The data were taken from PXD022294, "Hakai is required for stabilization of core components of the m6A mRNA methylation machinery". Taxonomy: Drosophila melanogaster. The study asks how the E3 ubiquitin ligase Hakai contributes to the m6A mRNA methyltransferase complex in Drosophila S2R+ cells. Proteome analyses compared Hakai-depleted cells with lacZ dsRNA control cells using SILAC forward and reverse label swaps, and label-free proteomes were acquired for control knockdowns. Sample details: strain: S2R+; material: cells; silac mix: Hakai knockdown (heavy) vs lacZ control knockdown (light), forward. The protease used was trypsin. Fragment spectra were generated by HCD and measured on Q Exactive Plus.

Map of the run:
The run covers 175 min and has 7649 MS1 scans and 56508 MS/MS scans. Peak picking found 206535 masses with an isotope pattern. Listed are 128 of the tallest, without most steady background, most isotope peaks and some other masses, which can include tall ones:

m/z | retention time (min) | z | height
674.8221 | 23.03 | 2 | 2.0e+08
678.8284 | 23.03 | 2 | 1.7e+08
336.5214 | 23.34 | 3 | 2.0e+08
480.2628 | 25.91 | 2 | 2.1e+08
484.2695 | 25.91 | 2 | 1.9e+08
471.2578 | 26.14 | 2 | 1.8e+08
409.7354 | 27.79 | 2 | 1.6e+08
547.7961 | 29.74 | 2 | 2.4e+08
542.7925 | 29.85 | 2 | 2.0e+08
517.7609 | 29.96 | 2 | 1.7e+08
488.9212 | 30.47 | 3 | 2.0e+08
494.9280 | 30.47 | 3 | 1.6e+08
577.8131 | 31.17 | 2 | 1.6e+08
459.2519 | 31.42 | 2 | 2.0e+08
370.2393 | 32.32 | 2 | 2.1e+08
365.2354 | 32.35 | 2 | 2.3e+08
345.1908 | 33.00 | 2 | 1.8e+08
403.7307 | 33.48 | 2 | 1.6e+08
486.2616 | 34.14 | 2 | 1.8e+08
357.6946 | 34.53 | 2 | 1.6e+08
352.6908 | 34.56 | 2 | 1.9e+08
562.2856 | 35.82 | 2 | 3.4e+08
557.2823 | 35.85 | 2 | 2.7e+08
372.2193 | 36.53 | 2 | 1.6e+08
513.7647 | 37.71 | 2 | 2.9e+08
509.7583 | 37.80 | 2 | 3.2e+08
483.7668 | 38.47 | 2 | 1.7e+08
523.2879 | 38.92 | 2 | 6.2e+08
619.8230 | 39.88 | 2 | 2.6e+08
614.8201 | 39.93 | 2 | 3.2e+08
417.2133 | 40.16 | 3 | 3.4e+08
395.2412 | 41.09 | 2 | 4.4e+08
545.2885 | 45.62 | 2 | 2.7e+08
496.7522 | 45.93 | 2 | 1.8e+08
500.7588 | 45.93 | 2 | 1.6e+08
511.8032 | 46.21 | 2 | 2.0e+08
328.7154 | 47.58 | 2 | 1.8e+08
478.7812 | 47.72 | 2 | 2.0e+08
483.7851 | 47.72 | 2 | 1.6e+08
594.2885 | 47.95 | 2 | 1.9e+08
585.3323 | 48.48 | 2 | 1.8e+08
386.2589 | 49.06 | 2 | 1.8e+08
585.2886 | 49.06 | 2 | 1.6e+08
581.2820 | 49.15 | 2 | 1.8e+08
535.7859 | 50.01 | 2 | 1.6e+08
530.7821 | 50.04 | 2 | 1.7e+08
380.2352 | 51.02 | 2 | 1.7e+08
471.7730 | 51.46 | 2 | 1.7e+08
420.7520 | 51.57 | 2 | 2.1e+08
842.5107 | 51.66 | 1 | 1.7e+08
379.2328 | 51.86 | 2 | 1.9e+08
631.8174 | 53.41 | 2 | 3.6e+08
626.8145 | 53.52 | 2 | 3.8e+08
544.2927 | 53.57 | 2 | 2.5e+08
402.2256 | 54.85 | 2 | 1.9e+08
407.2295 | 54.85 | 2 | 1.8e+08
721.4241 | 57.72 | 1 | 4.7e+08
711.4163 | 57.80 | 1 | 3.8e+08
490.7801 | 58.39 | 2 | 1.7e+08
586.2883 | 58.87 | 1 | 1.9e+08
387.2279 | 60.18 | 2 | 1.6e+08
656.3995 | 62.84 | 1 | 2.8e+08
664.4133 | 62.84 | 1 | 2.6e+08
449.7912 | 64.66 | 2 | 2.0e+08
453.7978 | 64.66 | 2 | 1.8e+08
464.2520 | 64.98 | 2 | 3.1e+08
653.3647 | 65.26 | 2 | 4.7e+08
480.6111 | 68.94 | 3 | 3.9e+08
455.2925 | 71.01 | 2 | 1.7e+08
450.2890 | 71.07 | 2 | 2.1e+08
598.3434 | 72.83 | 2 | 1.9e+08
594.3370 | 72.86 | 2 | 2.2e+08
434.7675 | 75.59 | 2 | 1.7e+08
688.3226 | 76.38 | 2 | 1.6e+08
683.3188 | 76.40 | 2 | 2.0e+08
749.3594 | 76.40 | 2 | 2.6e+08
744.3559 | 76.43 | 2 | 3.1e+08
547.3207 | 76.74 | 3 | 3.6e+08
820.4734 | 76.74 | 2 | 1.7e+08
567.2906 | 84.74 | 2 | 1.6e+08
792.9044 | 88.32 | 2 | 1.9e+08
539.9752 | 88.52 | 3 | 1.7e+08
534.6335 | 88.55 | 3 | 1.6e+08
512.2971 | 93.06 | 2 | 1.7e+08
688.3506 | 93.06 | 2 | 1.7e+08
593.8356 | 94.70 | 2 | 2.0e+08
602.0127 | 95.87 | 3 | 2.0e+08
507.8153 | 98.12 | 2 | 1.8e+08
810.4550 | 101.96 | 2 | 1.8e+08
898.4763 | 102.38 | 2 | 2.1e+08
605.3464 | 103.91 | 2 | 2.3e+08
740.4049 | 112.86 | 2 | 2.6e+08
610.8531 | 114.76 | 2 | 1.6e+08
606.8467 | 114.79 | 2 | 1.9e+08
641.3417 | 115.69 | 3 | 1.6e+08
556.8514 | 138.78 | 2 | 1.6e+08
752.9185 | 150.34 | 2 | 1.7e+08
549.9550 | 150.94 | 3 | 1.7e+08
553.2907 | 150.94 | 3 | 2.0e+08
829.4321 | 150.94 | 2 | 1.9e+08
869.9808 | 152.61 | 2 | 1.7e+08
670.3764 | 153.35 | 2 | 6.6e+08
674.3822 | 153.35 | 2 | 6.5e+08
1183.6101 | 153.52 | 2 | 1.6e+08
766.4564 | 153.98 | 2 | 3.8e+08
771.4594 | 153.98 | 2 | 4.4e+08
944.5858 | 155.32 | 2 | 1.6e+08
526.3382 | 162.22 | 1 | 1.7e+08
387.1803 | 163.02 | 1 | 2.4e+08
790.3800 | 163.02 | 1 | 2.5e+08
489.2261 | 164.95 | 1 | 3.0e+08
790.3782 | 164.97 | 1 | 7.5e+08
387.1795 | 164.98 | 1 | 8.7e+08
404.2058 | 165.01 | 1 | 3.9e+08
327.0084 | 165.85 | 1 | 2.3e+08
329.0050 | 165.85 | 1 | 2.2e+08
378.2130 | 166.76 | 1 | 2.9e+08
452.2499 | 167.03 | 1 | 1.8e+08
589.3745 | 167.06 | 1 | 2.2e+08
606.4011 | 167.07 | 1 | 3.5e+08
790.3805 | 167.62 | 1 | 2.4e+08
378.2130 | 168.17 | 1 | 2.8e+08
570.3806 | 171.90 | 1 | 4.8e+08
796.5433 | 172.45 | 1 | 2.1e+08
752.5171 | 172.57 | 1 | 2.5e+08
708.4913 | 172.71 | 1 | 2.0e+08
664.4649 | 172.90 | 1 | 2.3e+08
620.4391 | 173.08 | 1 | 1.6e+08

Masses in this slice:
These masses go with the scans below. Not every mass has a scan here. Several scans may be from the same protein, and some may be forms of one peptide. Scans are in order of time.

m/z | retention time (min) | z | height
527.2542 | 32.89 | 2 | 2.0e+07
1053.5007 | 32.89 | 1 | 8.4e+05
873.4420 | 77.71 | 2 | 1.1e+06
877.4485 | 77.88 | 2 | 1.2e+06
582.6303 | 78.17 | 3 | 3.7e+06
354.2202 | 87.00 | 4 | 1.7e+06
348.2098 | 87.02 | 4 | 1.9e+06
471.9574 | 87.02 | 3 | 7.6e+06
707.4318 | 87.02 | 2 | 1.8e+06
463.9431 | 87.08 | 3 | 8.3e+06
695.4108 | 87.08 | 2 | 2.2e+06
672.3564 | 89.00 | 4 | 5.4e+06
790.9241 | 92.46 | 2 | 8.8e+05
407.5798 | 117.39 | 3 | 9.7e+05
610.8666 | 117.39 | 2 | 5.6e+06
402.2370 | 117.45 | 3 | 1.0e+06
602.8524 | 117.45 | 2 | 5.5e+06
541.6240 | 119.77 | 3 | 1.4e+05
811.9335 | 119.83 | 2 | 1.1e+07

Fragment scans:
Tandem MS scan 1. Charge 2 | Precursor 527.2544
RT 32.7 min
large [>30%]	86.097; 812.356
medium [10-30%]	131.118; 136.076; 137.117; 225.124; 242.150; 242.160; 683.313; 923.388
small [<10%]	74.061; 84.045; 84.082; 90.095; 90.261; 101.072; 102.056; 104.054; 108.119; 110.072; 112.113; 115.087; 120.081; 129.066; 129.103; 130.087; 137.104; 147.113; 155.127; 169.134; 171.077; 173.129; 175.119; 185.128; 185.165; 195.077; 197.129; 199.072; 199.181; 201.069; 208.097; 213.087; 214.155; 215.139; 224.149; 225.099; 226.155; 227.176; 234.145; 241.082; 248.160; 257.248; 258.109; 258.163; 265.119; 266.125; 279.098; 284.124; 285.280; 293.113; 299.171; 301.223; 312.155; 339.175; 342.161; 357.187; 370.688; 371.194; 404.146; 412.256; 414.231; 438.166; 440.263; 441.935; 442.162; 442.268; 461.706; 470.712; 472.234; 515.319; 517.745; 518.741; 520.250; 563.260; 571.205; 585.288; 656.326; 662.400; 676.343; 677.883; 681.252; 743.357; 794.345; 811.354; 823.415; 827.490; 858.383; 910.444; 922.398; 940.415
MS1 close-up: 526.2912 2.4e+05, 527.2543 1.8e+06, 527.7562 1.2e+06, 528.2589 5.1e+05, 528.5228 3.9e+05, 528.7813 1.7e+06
Putative IDs:
1) LQEYYDSK[Label:13C(6)15N(2)], very high, 99%
Marked peaks: imm. E-H2O = 84.05; imm. L/I = 86.10; imm. Q = 101.07; imm. E = 102.06; imm. Y = 136.08; y1-H2O = 137.12; y1 = 155.13; a2 = 214.16; y2-H2O = 224.15; b2-NH3 = 225.12; b2 = 242.15; y2 = 242.16; internal QE = 258.11; internal EY-CO = 265.12; internal YD = 279.10; internal EY = 293.11; y3-H2O = 339.18; y5++ = 342.16; y3 = 357.19; b3 = 371.19; internal YYD = 442.16; y7-H2O++ = 461.71; y7++ = 470.71; p-NH3++ = 518.74; y4 = 520.25; internal EYYD = 571.21; y5 = 683.31; y7-H2O = 922.40; y7-NH3 = 923.39; y7 = 940.42

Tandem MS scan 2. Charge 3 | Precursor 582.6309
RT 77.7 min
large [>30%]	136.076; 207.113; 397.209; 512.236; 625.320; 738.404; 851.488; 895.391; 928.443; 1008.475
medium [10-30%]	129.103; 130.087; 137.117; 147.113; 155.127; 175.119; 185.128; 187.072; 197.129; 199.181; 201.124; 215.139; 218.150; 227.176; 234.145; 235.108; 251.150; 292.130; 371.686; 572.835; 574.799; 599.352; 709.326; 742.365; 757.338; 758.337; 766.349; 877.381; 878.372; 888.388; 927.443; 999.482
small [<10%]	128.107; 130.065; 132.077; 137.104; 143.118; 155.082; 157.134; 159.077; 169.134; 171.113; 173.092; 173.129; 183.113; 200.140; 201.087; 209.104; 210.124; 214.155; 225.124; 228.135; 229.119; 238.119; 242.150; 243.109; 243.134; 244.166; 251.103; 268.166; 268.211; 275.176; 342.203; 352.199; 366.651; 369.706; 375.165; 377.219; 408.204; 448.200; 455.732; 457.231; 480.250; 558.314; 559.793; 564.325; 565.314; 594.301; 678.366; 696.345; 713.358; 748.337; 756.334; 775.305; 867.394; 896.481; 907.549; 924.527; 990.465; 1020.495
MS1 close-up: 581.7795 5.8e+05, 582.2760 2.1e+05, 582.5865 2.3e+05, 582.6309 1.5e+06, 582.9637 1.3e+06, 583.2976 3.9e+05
Putative IDs:
1) LHTQNDGEILLDYSK, very high, 99%
Marked peaks: y1-H2O = 129.10; y1-NH3 = 130.09; imm. Y = 136.08; y1 = 147.11; internal GE-CO = 159.08; internal GE = 187.07; internal IL-CO = 199.18; internal LD-CO = 201.12; internal EI-CO = 215.14; internal EI-H2O = 225.12; internal IL = 227.18; internal LD = 229.12; y2 = 234.15; internal QN = 243.11; internal EI = 243.13; internal YS = 251.10; b2 = 251.15; internal LLD = 342.20; b3 = 352.20; y6++ = 369.71; b7-NH3++ = 375.17; y3 = 397.21; b8++ = 448.20; y4 = 512.24; b5 = 594.30; y5 = 625.32; b6 = 709.33; y6 = 738.40; b7-H2O = 748.34; b7 = 766.35; y7 = 851.49; a8 = 867.39; b8-H2O = 877.38; b8-NH3 = 878.37; b8 = 895.39; b9-H2O = 990.47; b9 = 1008.48

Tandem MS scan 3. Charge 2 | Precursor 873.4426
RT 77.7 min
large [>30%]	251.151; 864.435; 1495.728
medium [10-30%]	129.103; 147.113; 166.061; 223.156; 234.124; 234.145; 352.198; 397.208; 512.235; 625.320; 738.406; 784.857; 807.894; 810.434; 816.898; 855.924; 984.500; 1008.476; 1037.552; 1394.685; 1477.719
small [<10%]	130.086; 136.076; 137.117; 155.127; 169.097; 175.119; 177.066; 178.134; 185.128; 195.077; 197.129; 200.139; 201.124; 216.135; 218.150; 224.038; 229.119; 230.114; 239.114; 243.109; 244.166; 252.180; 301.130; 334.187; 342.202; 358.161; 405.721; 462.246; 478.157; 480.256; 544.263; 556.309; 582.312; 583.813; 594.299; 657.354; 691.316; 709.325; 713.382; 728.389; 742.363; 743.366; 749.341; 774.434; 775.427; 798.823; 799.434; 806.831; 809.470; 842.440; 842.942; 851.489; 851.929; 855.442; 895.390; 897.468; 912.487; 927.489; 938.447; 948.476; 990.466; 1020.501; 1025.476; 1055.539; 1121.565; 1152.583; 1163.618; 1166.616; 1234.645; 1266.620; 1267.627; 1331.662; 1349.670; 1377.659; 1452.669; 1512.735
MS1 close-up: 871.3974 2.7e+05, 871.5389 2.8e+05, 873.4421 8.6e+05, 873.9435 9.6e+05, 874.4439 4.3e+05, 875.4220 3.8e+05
Same neutral mass as scan 2, at another charge and at about the same time. Shared peaks include scan 2's b9, y1, y2, y3, y4, y5, y6 and y7.
Putative IDs:
1) LHTQNDGEILLDYSK, very high, 99%
Marked peaks: y1-H2O = 129.10; y1-NH3 = 130.09; imm. Y = 136.08; y1 = 147.11; internal LD-CO = 201.12; y2-H2O = 216.14; a2 = 223.16; internal LD = 229.12; internal TQ = 230.11; y2 = 234.15; internal HT = 239.11; internal QN = 243.11; b2 = 251.15; b3-H2O = 334.19; internal LLD = 342.20; b3 = 352.20; y3 = 397.21; b4-H2O = 462.25; b4 = 480.26; y4 = 512.24; b5 = 594.30; y5 = 625.32; b6-H2O = 691.32; b6 = 709.33; y6 = 738.41; y14-H2O++ = 807.89; y14++ = 816.90; y7 = 851.49; p-H2O++ = 864.44; b8 = 895.39; b9-H2O = 990.47; b9 = 1008.48; y9 = 1037.55; b10 = 1121.57; y10 = 1152.58; b11 = 1234.65; y11 = 1266.62; y11 M+1 = 1267.63; b12-H2O = 1331.66; b12 = 1349.67; y12-NH3 = 1377.66; y12 = 1394.69; y13-H2O = 1477.72; y13 = 1495.73; b13 = 1512.74

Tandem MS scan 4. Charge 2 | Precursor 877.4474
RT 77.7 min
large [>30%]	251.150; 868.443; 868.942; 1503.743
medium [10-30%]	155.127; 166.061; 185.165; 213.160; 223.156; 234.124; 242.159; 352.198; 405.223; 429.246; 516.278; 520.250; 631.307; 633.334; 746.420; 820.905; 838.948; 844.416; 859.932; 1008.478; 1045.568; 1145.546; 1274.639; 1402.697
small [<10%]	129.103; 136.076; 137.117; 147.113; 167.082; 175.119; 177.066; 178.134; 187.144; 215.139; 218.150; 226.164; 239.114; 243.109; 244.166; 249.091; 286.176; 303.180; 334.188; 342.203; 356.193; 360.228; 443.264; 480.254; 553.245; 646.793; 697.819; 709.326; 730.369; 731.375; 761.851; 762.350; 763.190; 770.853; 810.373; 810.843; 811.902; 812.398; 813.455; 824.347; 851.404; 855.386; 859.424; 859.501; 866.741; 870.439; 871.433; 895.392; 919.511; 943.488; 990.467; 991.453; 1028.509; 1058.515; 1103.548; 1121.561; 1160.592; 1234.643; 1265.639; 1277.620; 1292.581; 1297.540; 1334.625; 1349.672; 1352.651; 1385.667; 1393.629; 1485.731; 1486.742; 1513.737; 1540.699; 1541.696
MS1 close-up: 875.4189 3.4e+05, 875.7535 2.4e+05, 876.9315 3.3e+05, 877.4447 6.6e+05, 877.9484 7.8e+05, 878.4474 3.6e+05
Against scan 2, the neutral mass is about 8.01 Da heavier. The peaks in common include that scan's b2, b3, b6, b8 and b9. Moved by the same mass: that scan's y1 to 155.13, y2 to 242.16, y3 to 405.22, y4 to 520.25, y5 to 633.33.
Putative IDs:
1) LHTQNDGEILLDYSK[Label:13C(6)15N(2)], very high, 99%
Marked peaks: imm. Y = 136.08; y1-H2O = 137.12; y1 = 155.13; a2 = 223.16; internal HT = 239.11; y2 = 242.16; internal QN = 243.11; b2 = 251.15; b3-H2O = 334.19; internal LLD = 342.20; b3 = 352.20; y3 = 405.22; b4 = 480.25; y4 = 520.25; y5 = 633.33; b6 = 709.33; y6 = 746.42; y14-H2O++ = 811.90; y14-NH3++ = 812.40; y14++ = 820.91; y7 = 859.50; p-H2O++ = 868.44; p-NH3++ = 868.94; b8 = 895.39; b9-H2O = 990.47; b9-NH3 = 991.45; b9 = 1008.48; y9 = 1045.57; b10-H2O = 1103.55; b10 = 1121.56; y10 = 1160.59; b11 = 1234.64; y11 = 1274.64; b12 = 1349.67; y12-NH3 = 1385.67; y12 = 1402.70; y13-H2O = 1485.73; y13-H2O M+1 = 1486.74; y13 = 1503.74

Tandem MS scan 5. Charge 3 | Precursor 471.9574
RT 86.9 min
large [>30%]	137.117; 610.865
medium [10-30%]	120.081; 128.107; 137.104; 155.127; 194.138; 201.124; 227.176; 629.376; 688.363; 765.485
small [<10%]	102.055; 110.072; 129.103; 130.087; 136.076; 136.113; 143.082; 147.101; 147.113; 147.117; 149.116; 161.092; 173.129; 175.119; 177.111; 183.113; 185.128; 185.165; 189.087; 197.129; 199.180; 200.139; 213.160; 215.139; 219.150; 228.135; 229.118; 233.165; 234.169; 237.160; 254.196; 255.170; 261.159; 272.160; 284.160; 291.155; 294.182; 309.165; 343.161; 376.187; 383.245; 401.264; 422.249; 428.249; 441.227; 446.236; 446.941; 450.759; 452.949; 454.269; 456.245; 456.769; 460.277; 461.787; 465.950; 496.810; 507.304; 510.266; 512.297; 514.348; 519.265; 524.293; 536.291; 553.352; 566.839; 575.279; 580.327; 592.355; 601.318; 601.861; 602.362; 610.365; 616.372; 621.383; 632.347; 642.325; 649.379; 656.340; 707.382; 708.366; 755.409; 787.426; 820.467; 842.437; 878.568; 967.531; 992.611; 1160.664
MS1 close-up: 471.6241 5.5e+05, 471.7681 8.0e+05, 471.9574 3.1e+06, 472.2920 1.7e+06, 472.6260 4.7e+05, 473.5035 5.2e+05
Putative IDs:
1) GK[Label:13C(6)15N(2)]DLNIK[Label:13C(6)15N(2)]DLFVK[Label:13C(6)15N(2)], very high, 99%
Marked peaks: imm. F = 120.08; y1-H2O = 137.12; y1 = 155.13; b2-NH3 = 177.11; b2 = 194.14; y2 = 254.20; b3-H2O = 291.16; b3 = 309.17; internal DLN = 343.16; internal DLF = 376.19; y6++ = 383.25; y3 = 401.26; b4 = 422.25; b8++ = 450.76; y11+++ = 452.95; internal DLNI = 456.25; p-H2O+++ = 465.95; y8++ = 496.81; b9++ = 507.30; internal K[Label:13C(6)15N(2)]DLF = 512.30; y4 = 514.35; b5-NH3 = 519.27; b5 = 536.29; y9++ = 553.35; y10-H2O++ = 601.86; y10-H2O++ M+1 = 602.36; y10++ = 610.87; a6 = 621.38; y5 = 629.38; b6-NH3 = 632.35; b6 = 649.38; y6 = 765.49; y7 = 878.57; y8 = 992.61; b10 = 1160.66

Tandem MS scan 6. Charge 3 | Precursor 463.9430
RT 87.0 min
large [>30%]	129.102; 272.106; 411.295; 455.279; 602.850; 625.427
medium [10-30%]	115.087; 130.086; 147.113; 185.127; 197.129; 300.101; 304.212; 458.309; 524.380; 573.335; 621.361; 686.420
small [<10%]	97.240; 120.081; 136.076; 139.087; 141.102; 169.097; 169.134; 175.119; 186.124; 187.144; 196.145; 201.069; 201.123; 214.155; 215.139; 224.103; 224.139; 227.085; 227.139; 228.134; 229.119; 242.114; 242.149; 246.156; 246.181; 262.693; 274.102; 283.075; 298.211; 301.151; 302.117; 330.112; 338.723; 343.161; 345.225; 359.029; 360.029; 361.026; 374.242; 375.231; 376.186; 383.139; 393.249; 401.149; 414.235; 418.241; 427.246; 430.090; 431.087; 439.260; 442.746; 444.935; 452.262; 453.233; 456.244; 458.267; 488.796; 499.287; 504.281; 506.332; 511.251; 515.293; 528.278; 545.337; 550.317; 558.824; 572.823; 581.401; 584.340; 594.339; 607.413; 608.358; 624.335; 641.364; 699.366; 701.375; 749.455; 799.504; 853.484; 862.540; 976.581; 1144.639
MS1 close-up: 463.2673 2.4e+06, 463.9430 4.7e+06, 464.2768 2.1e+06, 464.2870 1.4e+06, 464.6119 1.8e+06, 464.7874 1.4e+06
Putative IDs:
1) GKDLNIKDLFVK, very high, 99%
Marked peaks: imm. F = 120.08; y1-H2O = 129.10; y1-NH3 = 130.09; y1 = 147.11; b2-NH3 = 169.10; b2 = 186.12; y3++ = 197.13; y2 = 246.18; b3 = 301.15; internal DLN = 343.16; y6++ = 375.23; internal DLF = 376.19; y3 = 393.25; b4 = 414.24; b8++ = 442.75; y11+++ = 444.94; internal DLNI = 456.24; p-NH3+++ = 458.27; y8++ = 488.80; b9++ = 499.29; internal KDLF = 504.28; y4 = 506.33; b5-NH3 = 511.25; b5 = 528.28; y9++ = 545.34; b10++ = 572.82; y10-NH3++ = 594.34; y10++ = 602.85; y5 = 621.36; b6-NH3 = 624.34; b6 = 641.36; y6 = 749.46; y7 = 862.54; y8 = 976.58; b10 = 1144.64

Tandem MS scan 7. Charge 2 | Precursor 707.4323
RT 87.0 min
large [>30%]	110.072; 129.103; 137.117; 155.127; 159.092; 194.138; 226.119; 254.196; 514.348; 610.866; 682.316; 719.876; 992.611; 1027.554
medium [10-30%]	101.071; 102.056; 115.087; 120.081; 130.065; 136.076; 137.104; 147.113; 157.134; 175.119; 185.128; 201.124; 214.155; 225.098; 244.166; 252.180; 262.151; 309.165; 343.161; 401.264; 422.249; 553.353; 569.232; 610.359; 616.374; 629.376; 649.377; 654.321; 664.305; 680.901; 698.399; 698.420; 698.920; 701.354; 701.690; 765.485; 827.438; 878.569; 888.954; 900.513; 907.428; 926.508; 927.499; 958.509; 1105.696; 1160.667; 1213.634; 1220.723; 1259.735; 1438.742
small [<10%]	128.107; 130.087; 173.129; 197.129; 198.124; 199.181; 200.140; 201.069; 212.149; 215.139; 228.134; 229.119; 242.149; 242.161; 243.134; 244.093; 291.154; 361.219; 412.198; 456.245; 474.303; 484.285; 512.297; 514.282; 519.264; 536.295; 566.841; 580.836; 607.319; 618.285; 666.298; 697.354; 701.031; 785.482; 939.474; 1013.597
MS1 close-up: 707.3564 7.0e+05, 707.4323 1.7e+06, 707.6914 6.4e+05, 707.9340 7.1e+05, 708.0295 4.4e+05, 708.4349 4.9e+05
Same neutral mass as scan 5, in a different charge state and at about the same time. Shared peaks include scan 5's y3, y4, y5, y6, y7, y8, y9++ and y10++.
Putative IDs:
1) GK[Label:13C(6)15N(2)]DLNIK[Label:13C(6)15N(2)]DLFVK[Label:13C(6)15N(2)], very high, 99%
Marked peaks: imm. F = 120.08; y1-H2O = 137.12; y1 = 155.13; b2 = 194.14; y2 = 254.20; b3-H2O = 291.15; b3 = 309.17; internal DLN = 343.16; y3 = 401.26; b4 = 422.25; internal DLNI = 456.25; internal K[Label:13C(6)15N(2)]DLF = 512.30; y4 = 514.35; b5-NH3 = 519.26; b5 = 536.30; y9++ = 553.35; b10++ = 580.84; y10++ = 610.87; y5 = 629.38; b6 = 649.38; p-H2O++ = 698.42; p-NH3++ = 698.92; y6 = 765.49; b7 = 785.48; y7 = 878.57; b8 = 900.51; y8 = 992.61; b9 = 1013.60; y9 = 1105.70; b10 = 1160.67; y10 = 1220.72; b11 = 1259.74

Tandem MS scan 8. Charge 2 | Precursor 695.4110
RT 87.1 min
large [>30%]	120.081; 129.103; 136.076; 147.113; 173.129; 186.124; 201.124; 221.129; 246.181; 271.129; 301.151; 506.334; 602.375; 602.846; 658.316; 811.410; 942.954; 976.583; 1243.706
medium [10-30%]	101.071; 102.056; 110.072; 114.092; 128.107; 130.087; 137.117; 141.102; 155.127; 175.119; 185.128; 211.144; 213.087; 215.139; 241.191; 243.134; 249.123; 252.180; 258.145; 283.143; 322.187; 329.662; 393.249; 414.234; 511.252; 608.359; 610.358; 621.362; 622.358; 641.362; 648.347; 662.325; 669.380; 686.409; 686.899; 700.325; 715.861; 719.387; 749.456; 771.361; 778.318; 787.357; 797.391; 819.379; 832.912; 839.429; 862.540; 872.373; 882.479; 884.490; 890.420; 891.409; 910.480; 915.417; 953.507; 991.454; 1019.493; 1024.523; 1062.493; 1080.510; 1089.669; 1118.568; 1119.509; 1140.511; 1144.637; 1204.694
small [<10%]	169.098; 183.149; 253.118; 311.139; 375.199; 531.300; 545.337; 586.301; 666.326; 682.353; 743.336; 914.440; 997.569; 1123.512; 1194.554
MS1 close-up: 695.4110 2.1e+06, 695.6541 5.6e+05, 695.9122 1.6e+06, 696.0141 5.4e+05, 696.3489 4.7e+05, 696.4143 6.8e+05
The same neutral mass as scan 6, at another charge and at about the same time. Recurring here: scan 6's y3, y4, y5, y6, y7, y8, y9++ and y10++.
Putative IDs:
1) GKDLNIKDLFVK, very high, 99%
Marked peaks: imm. F = 120.08; y1-H2O = 129.10; y1-NH3 = 130.09; y1 = 147.11; b2-NH3 = 169.10; b2 = 186.12; y2 = 246.18; b3-H2O = 283.14; b3 = 301.15; y3 = 393.25; b4 = 414.23; y4 = 506.33; b5-NH3 = 511.25; y9++ = 545.34; y10++ = 602.85; y5 = 621.36; b11++ = 622.36; b6 = 641.36; p-H2O++ = 686.41; p-NH3++ = 686.90; y6 = 749.46; y7 = 862.54; b8 = 884.49; y8 = 976.58; b9 = 997.57; y9 = 1089.67; b10 = 1144.64; y10 = 1204.69; b11 = 1243.71

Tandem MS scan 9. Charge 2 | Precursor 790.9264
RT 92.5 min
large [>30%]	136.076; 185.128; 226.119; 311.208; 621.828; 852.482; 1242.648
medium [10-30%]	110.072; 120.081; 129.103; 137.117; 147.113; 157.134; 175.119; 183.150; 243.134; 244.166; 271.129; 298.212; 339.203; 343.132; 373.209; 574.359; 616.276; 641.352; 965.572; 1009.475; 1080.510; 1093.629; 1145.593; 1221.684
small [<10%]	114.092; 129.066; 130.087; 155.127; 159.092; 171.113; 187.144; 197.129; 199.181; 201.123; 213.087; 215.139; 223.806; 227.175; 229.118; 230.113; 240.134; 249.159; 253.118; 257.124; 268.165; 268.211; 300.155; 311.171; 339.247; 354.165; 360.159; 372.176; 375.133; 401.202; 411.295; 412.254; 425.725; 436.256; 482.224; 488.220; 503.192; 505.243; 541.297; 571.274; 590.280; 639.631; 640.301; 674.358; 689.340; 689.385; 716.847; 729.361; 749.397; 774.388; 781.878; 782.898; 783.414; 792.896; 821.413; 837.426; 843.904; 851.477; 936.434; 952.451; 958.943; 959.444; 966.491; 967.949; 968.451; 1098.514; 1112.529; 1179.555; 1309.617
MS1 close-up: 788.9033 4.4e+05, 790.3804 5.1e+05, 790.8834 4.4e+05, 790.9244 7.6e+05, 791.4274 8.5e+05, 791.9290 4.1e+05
Putative IDs:
1) AGPLPPLNQEAAFQK, high, 90%
Marked peaks: imm. F = 120.08; b2 = 129.07; y1-H2O = 129.10; y1-NH3 = 130.09; y1 = 147.11; b3 = 226.12; internal GPL = 268.17; a4 = 311.21; b4 = 339.20; b5 = 436.26; y11++ = 621.83; y7 = 821.41; y10 = 1145.59; y11 = 1242.65

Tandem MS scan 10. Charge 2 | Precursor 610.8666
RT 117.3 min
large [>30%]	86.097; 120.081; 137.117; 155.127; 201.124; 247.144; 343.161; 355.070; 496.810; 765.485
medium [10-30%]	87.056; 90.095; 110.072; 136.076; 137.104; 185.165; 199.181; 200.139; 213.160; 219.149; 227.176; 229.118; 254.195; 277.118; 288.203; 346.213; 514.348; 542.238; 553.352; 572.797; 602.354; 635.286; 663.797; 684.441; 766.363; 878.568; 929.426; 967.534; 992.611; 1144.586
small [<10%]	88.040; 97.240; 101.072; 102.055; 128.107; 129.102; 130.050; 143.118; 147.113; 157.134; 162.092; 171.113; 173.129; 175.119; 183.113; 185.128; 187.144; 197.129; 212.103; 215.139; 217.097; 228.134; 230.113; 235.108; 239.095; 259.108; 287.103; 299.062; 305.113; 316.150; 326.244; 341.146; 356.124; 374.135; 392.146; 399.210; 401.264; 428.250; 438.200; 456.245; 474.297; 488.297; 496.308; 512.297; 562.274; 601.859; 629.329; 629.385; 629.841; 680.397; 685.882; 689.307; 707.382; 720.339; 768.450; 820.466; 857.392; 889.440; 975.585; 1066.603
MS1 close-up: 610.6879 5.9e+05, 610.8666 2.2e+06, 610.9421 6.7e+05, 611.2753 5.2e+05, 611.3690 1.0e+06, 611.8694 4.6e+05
Against scan 7, this peptide measures about 193.13 Da lighter. The peaks in common include scan 7's y1, y2, y3, y4, y6, y7, y8 and y9++. Moved by the same mass: that scan's b4 to 229.12 (b2 here), b5 to 343.16 (b3 here), b6 to 456.25 (b4 here), b8 to 707.38 (b6 here), b9 to 820.47 (b7 here).
Putative IDs:
1) DLNIK[Label:13C(6)15N(2)]DLFVK[Label:13C(6)15N(2)], very high, 99%
Marked peaks: imm. L/I = 86.10; imm. N = 87.06; a1 = 88.04; imm. F = 120.08; y1-H2O = 137.12; y1 = 155.13; internal LN-CO = 200.14; a2 = 201.12; internal FV-CO = 219.15; internal LN = 228.13; b2 = 229.12; internal FV = 247.14; y2 = 254.20; b3 = 343.16; y3 = 401.26; a4 = 428.25; b4 = 456.25; y8-NH3++ = 488.30; y8++ = 496.81; internal K[Label:13C(6)15N(2)]DLF = 512.30; y4 = 514.35; y9++ = 553.35; p-H2O++ = 601.86; p-NH3++ = 602.35; b6 = 707.38; y6 = 765.49; b7 = 820.47; y7 = 878.57; b8 = 967.53; y8-NH3 = 975.59; y8 = 992.61; b9 = 1066.60

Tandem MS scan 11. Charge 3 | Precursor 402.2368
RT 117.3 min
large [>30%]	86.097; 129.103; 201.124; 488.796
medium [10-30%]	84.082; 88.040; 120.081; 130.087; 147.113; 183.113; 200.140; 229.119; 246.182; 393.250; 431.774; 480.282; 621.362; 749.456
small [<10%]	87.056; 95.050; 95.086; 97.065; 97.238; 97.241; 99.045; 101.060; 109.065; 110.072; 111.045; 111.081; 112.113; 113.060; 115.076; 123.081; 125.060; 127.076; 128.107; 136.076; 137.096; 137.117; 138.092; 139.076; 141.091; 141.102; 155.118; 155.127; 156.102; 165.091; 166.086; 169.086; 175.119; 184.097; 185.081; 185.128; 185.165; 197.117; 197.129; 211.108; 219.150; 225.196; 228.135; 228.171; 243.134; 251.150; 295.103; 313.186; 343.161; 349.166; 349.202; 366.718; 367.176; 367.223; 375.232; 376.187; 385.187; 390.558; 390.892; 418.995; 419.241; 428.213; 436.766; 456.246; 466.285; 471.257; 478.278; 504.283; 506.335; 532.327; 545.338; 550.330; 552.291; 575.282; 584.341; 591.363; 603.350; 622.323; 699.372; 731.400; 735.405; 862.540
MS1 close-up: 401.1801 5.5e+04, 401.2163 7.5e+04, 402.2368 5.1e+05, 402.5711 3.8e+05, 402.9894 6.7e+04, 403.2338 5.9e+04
Relative to scan 10, this peptide measures about 16.03 Da lighter. The peaks in common include that scan's b2, b3 and b4. Moved by the same mass, divided by the ion's charge: that scan's y6 to 749.46, y7 to 862.54, y8++ to 488.80, y9++ to 545.34.
Putative IDs:
1) DLNIKDLFVK, very high, 99%
Marked peaks: imm. K-NH3 = 84.08; imm. L/I = 86.10; imm. N = 87.06; a1 = 88.04; imm. F = 120.08; y1-H2O = 129.10; y1-NH3 = 130.09; y1 = 147.11; y3++ = 197.13; internal LN-CO = 200.14; a2 = 201.12; b2-H2O = 211.11; internal LN = 228.14; y2-H2O = 228.17; b2 = 229.12; y2 = 246.18; b3 = 343.16; y6-NH3++ = 366.72; y6++ = 375.23; internal DLF = 376.19; y3 = 393.25; y7++ = 431.77; b4 = 456.25; b8-H2O++ = 471.26; y8-NH3++ = 480.28; y8++ = 488.80; internal KDLF = 504.28; y4 = 506.34; y9++ = 545.34; b5 = 584.34; y5-H2O = 603.35; y5 = 621.36; b6 = 699.37; y6 = 749.46; y7 = 862.54

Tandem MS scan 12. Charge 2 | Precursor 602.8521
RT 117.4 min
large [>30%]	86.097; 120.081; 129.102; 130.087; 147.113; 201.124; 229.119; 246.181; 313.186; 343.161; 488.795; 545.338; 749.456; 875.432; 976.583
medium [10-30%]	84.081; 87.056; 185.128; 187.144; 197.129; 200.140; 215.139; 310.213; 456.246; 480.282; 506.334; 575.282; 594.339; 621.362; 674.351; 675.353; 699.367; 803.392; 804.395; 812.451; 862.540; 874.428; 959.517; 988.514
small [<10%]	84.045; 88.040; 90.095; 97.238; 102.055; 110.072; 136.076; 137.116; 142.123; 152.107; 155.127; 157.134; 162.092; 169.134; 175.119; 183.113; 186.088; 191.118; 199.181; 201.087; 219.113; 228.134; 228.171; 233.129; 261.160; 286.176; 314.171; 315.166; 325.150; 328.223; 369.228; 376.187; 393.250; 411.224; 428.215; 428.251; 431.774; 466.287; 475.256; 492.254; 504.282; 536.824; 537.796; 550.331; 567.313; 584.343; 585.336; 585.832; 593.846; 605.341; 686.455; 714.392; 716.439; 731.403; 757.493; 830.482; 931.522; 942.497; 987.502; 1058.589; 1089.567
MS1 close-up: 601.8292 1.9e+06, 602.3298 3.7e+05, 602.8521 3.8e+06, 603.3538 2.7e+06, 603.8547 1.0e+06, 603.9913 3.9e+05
The same neutral mass as scan 11, at another charge and at about the same time. Shared peaks include that scan's y3, y4, y5, y6, y7, y7++, y8++ and y9++.
Putative IDs:
1) DLNIKDLFVK, very high, 99%
Marked peaks: imm. K-NH3 = 84.08; imm. L/I = 86.10; imm. N = 87.06; a1 = 88.04; imm. F = 120.08; y1-H2O = 129.10; y1-NH3 = 130.09; y1 = 147.11; internal LN-CO = 200.14; a2 = 201.12; internal LN = 228.13; y2-H2O = 228.17; b2 = 229.12; y2 = 246.18; internal LF = 261.16; a3 = 315.17; b3-H2O = 325.15; b3 = 343.16; internal DLF = 376.19; y3 = 393.25; a4 = 428.25; y7++ = 431.77; b4 = 456.25; internal DLFV = 475.26; y8-NH3++ = 480.28; y8++ = 488.80; internal KDLF = 504.28; y4 = 506.33; y9-NH3++ = 536.82; y9++ = 545.34; b5-NH3 = 567.31; b5 = 584.34; p-H2O++ = 593.85; p-NH3++ = 594.34; y5 = 621.36; b6 = 699.37; y6 = 749.46; b7 = 812.45; y7 = 862.54; a8 = 931.52; b8-NH3 = 942.50; b8 = 959.52; y8 = 976.58; b9 = 1058.59

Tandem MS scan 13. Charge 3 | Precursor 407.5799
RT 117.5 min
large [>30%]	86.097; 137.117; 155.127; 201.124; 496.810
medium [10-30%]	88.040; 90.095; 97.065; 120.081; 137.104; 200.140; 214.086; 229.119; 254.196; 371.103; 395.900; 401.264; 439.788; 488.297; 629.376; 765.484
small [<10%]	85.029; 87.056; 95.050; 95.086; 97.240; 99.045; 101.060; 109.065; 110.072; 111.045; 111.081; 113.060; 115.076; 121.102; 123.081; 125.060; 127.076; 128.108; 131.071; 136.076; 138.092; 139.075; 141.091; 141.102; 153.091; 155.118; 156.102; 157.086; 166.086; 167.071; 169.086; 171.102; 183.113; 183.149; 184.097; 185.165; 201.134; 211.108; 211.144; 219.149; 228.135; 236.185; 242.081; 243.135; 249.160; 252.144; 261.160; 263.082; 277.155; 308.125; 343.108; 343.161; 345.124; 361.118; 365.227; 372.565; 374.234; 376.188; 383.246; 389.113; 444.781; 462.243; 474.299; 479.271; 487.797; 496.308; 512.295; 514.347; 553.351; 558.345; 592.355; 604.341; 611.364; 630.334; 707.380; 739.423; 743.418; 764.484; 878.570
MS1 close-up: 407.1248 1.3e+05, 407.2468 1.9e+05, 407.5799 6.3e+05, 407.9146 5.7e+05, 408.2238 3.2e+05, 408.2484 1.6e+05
Same neutral mass as scan 10, at another charge and at about the same time. Recurring here: that scan's y1, y2, y3, y4, y6, y7, y8++ and y9++.
Putative IDs:
1) DLNIK[Label:13C(6)15N(2)]DLFVK[Label:13C(6)15N(2)], very high, 99%
Marked peaks: imm. L/I = 86.10; imm. N = 87.06; a1 = 88.04; imm. F = 120.08; y1-H2O = 137.12; y1 = 155.13; internal LN-CO = 200.14; a2 = 201.12; y3++ = 201.13; b2-H2O = 211.11; internal LN = 228.14; b2 = 229.12; y2-H2O = 236.19; internal K[Label:13C(6)15N(2)]D = 252.14; y2 = 254.20; internal LF = 261.16; b3 = 343.16; internal IK[Label:13C(6)15N(2)]D = 365.23; internal DLF = 376.19; y6++ = 383.25; y3 = 401.26; y7++ = 439.79; internal NIK[Label:13C(6)15N(2)]D = 479.27; y8-NH3++ = 488.30; y8++ = 496.81; internal K[Label:13C(6)15N(2)]DLF = 512.30; y4 = 514.35; y9++ = 553.35; b5 = 592.36; y5-H2O = 611.36; y5 = 629.38; b6 = 707.38; y6 = 765.48; y7 = 878.57

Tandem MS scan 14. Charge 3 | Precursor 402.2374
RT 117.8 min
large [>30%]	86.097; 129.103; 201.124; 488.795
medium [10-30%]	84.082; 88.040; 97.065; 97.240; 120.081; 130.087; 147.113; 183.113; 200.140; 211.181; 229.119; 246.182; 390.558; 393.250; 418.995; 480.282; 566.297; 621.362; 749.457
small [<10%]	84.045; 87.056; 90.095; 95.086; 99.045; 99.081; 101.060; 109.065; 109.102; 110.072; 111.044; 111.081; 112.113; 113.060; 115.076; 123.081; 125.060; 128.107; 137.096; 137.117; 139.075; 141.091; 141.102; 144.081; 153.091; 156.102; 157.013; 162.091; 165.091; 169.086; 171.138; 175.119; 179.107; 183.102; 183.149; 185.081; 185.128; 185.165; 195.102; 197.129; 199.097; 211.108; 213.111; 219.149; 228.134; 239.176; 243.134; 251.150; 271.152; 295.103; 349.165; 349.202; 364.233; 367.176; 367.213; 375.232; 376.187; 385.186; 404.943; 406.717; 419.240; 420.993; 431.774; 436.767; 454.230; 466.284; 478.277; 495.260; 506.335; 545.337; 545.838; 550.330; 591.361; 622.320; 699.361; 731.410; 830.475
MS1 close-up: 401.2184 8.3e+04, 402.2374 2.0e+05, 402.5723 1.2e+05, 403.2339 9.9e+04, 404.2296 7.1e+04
The same neutral mass as scan 12, at another charge and at about the same time. The peaks in common include that scan's y2, y3, y4, y5, y6, y7++, y8++ and y9++.
Putative IDs:
1) DLNIKDLFVK, very high, 99%
Marked peaks: imm. K-NH3 = 84.08; imm. L/I = 86.10; imm. N = 87.06; a1 = 88.04; imm. F = 120.08; y1-H2O = 129.10; y1-NH3 = 130.09; y1 = 147.11; y3++ = 197.13; internal LN-CO = 200.14; a2 = 201.12; b2-H2O = 211.11; internal LN = 228.13; b2 = 229.12; y2 = 246.18; y6++ = 375.23; internal DLF = 376.19; y3 = 393.25; y7++ = 431.77; y8-NH3++ = 480.28; y8++ = 488.80; y4 = 506.34; y9++ = 545.34; y9++ M+1 = 545.84; y5 = 621.36; y6 = 749.46

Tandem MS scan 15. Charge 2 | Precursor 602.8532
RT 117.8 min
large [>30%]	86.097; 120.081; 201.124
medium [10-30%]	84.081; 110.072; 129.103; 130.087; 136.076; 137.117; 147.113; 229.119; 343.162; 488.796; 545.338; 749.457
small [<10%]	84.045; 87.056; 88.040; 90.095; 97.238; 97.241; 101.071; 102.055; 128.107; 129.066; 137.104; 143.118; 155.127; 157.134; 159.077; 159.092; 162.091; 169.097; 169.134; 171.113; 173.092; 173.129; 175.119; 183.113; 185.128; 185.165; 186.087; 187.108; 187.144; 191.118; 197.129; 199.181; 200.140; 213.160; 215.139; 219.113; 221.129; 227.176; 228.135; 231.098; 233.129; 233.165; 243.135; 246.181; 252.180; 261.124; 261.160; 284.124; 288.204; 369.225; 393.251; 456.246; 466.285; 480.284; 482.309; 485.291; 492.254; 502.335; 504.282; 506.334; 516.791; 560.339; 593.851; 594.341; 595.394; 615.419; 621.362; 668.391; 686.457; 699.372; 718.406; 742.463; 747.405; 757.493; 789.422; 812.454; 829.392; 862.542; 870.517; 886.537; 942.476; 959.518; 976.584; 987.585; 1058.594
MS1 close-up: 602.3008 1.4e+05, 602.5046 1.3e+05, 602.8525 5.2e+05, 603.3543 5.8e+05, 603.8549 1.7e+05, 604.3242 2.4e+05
The same neutral mass as scan 14, in a different charge state and at about the same time. Shared peaks include that scan's y1, y2, y3, y4, y5, y6, y8++ and y9++.
Putative IDs:
1) DLNIKDLFVK, very high, 99%
Marked peaks: imm. K-NH3 = 84.08; imm. L/I = 86.10; imm. N = 87.06; a1 = 88.04; imm. F = 120.08; y1-H2O = 129.10; y1-NH3 = 130.09; y1 = 147.11; internal LN-CO = 200.14; a2 = 201.12; internal LN = 228.14; b2 = 229.12; internal LF-CO = 233.17; y2 = 246.18; internal LF = 261.16; b3 = 343.16; y3 = 393.25; b4 = 456.25; y8-NH3++ = 480.28; y8++ = 488.80; internal KDLF = 504.28; y4 = 506.33; y9++ = 545.34; p-H2O++ = 593.85; p-NH3++ = 594.34; y5 = 621.36; b6 = 699.37; y6 = 749.46; b7 = 812.45; y7 = 862.54; b8 = 959.52; y8 = 976.58; b9 = 1058.59

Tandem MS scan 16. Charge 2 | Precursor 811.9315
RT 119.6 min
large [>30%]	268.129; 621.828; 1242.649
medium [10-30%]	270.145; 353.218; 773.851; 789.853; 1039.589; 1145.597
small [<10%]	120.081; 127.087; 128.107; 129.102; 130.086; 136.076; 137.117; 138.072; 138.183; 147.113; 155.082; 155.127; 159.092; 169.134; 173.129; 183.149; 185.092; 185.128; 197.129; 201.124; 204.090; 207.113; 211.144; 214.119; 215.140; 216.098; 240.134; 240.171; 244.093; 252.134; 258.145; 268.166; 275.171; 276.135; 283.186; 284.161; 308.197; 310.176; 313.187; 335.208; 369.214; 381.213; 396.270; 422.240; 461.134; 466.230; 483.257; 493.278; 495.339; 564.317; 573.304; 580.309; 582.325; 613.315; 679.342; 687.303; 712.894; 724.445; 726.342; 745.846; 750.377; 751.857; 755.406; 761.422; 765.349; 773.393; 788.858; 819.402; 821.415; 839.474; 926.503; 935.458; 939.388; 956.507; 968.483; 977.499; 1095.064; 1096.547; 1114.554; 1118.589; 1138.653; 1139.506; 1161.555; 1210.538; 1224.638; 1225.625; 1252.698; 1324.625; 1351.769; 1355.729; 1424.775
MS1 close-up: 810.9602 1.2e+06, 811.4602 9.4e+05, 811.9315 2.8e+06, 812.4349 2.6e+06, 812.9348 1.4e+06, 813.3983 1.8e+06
Compared with scan 9, the neutral mass is about 42.01 Da heavier. Recurring here: scan 9's y1, y7, y10, y11 and y11++. Shifted by that mass: that scan's b3 to 268.13, b4 to 381.21.
Putative IDs:
1) [Acetyl]-AGPLPPLNQEAAFQK, very high, 99%
Marked peaks: imm. F = 120.08; internal GP-CO = 127.09; y1-H2O = 129.10; y1-NH3 = 130.09; y1 = 147.11; internal GP = 155.08; internal PL-CO = 183.15; internal PL = 211.14; a3 = 240.13; y2-NH3 = 258.15; b3 = 268.13; internal GPL = 268.17; y2 = 275.17; internal FQ = 276.14; internal PLP = 308.20; a4 = 353.22; b4 = 381.21; y3 = 422.24; y4 = 493.28; y5 = 564.32; y10++ = 573.30; y11-NH3++ = 613.32; y11++ = 621.83; internal PPLNQE = 679.34; y14++ = 755.41; y7 = 821.42; y8 = 935.46; y10 = 1145.60; y11-H2O = 1224.64; y11-NH3 = 1225.63; y11 = 1242.65; y12 = 1355.73

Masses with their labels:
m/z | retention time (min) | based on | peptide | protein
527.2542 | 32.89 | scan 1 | LQEYYDSK[Label:13C(6)15N(2)] | Pgi
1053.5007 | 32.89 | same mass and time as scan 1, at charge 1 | LQEYYDSK[Label:13C(6)15N(2)] | Pgi
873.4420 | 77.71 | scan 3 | LHTQNDGEILLDYSK | Pgi
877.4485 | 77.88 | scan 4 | LHTQNDGEILLDYSK[Label:13C(6)15N(2)] | Pgi
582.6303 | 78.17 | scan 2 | LHTQNDGEILLDYSK | Pgi
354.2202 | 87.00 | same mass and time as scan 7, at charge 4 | GK[Label:13C(6)15N(2)]DLNIK[Label:13C(6)15N(2)]DLFVK[Label:13C(6)15N(2)] | Pgi
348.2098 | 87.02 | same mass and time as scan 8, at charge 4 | GKDLNIKDLFVK | Pgi
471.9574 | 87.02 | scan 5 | GK[Label:13C(6)15N(2)]DLNIK[Label:13C(6)15N(2)]DLFVK[Label:13C(6)15N(2)] | Pgi
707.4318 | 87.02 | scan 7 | GK[Label:13C(6)15N(2)]DLNIK[Label:13C(6)15N(2)]DLFVK[Label:13C(6)15N(2)] | Pgi
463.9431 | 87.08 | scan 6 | GKDLNIKDLFVK | Pgi
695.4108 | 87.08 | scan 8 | GKDLNIKDLFVK | Pgi
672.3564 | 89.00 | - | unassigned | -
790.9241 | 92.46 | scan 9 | AGPLPPLNQEAAFQK | Pgi
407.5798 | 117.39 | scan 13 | DLNIK[Label:13C(6)15N(2)]DLFVK[Label:13C(6)15N(2)] | Pgi
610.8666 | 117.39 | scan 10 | DLNIK[Label:13C(6)15N(2)]DLFVK[Label:13C(6)15N(2)] | Pgi
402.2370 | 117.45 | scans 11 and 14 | DLNIKDLFVK | Pgi
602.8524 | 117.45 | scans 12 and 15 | DLNIKDLFVK | Pgi
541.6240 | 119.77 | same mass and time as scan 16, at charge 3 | [Acetyl]-AGPLPPLNQEAAFQK | Pgi
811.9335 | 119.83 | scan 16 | [Acetyl]-AGPLPPLNQEAAFQK | Pgi

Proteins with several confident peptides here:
- Scans 1, 2, 3, 4, 5, 6, 7, 8, 9, 10, 11, 12, 13, 14, 15 and 16: 5 peptides of Glucose-6-phosphate isomerase (Pgi, P52029). These scans cover residues 2-36 and 48-62 of its 558 residues.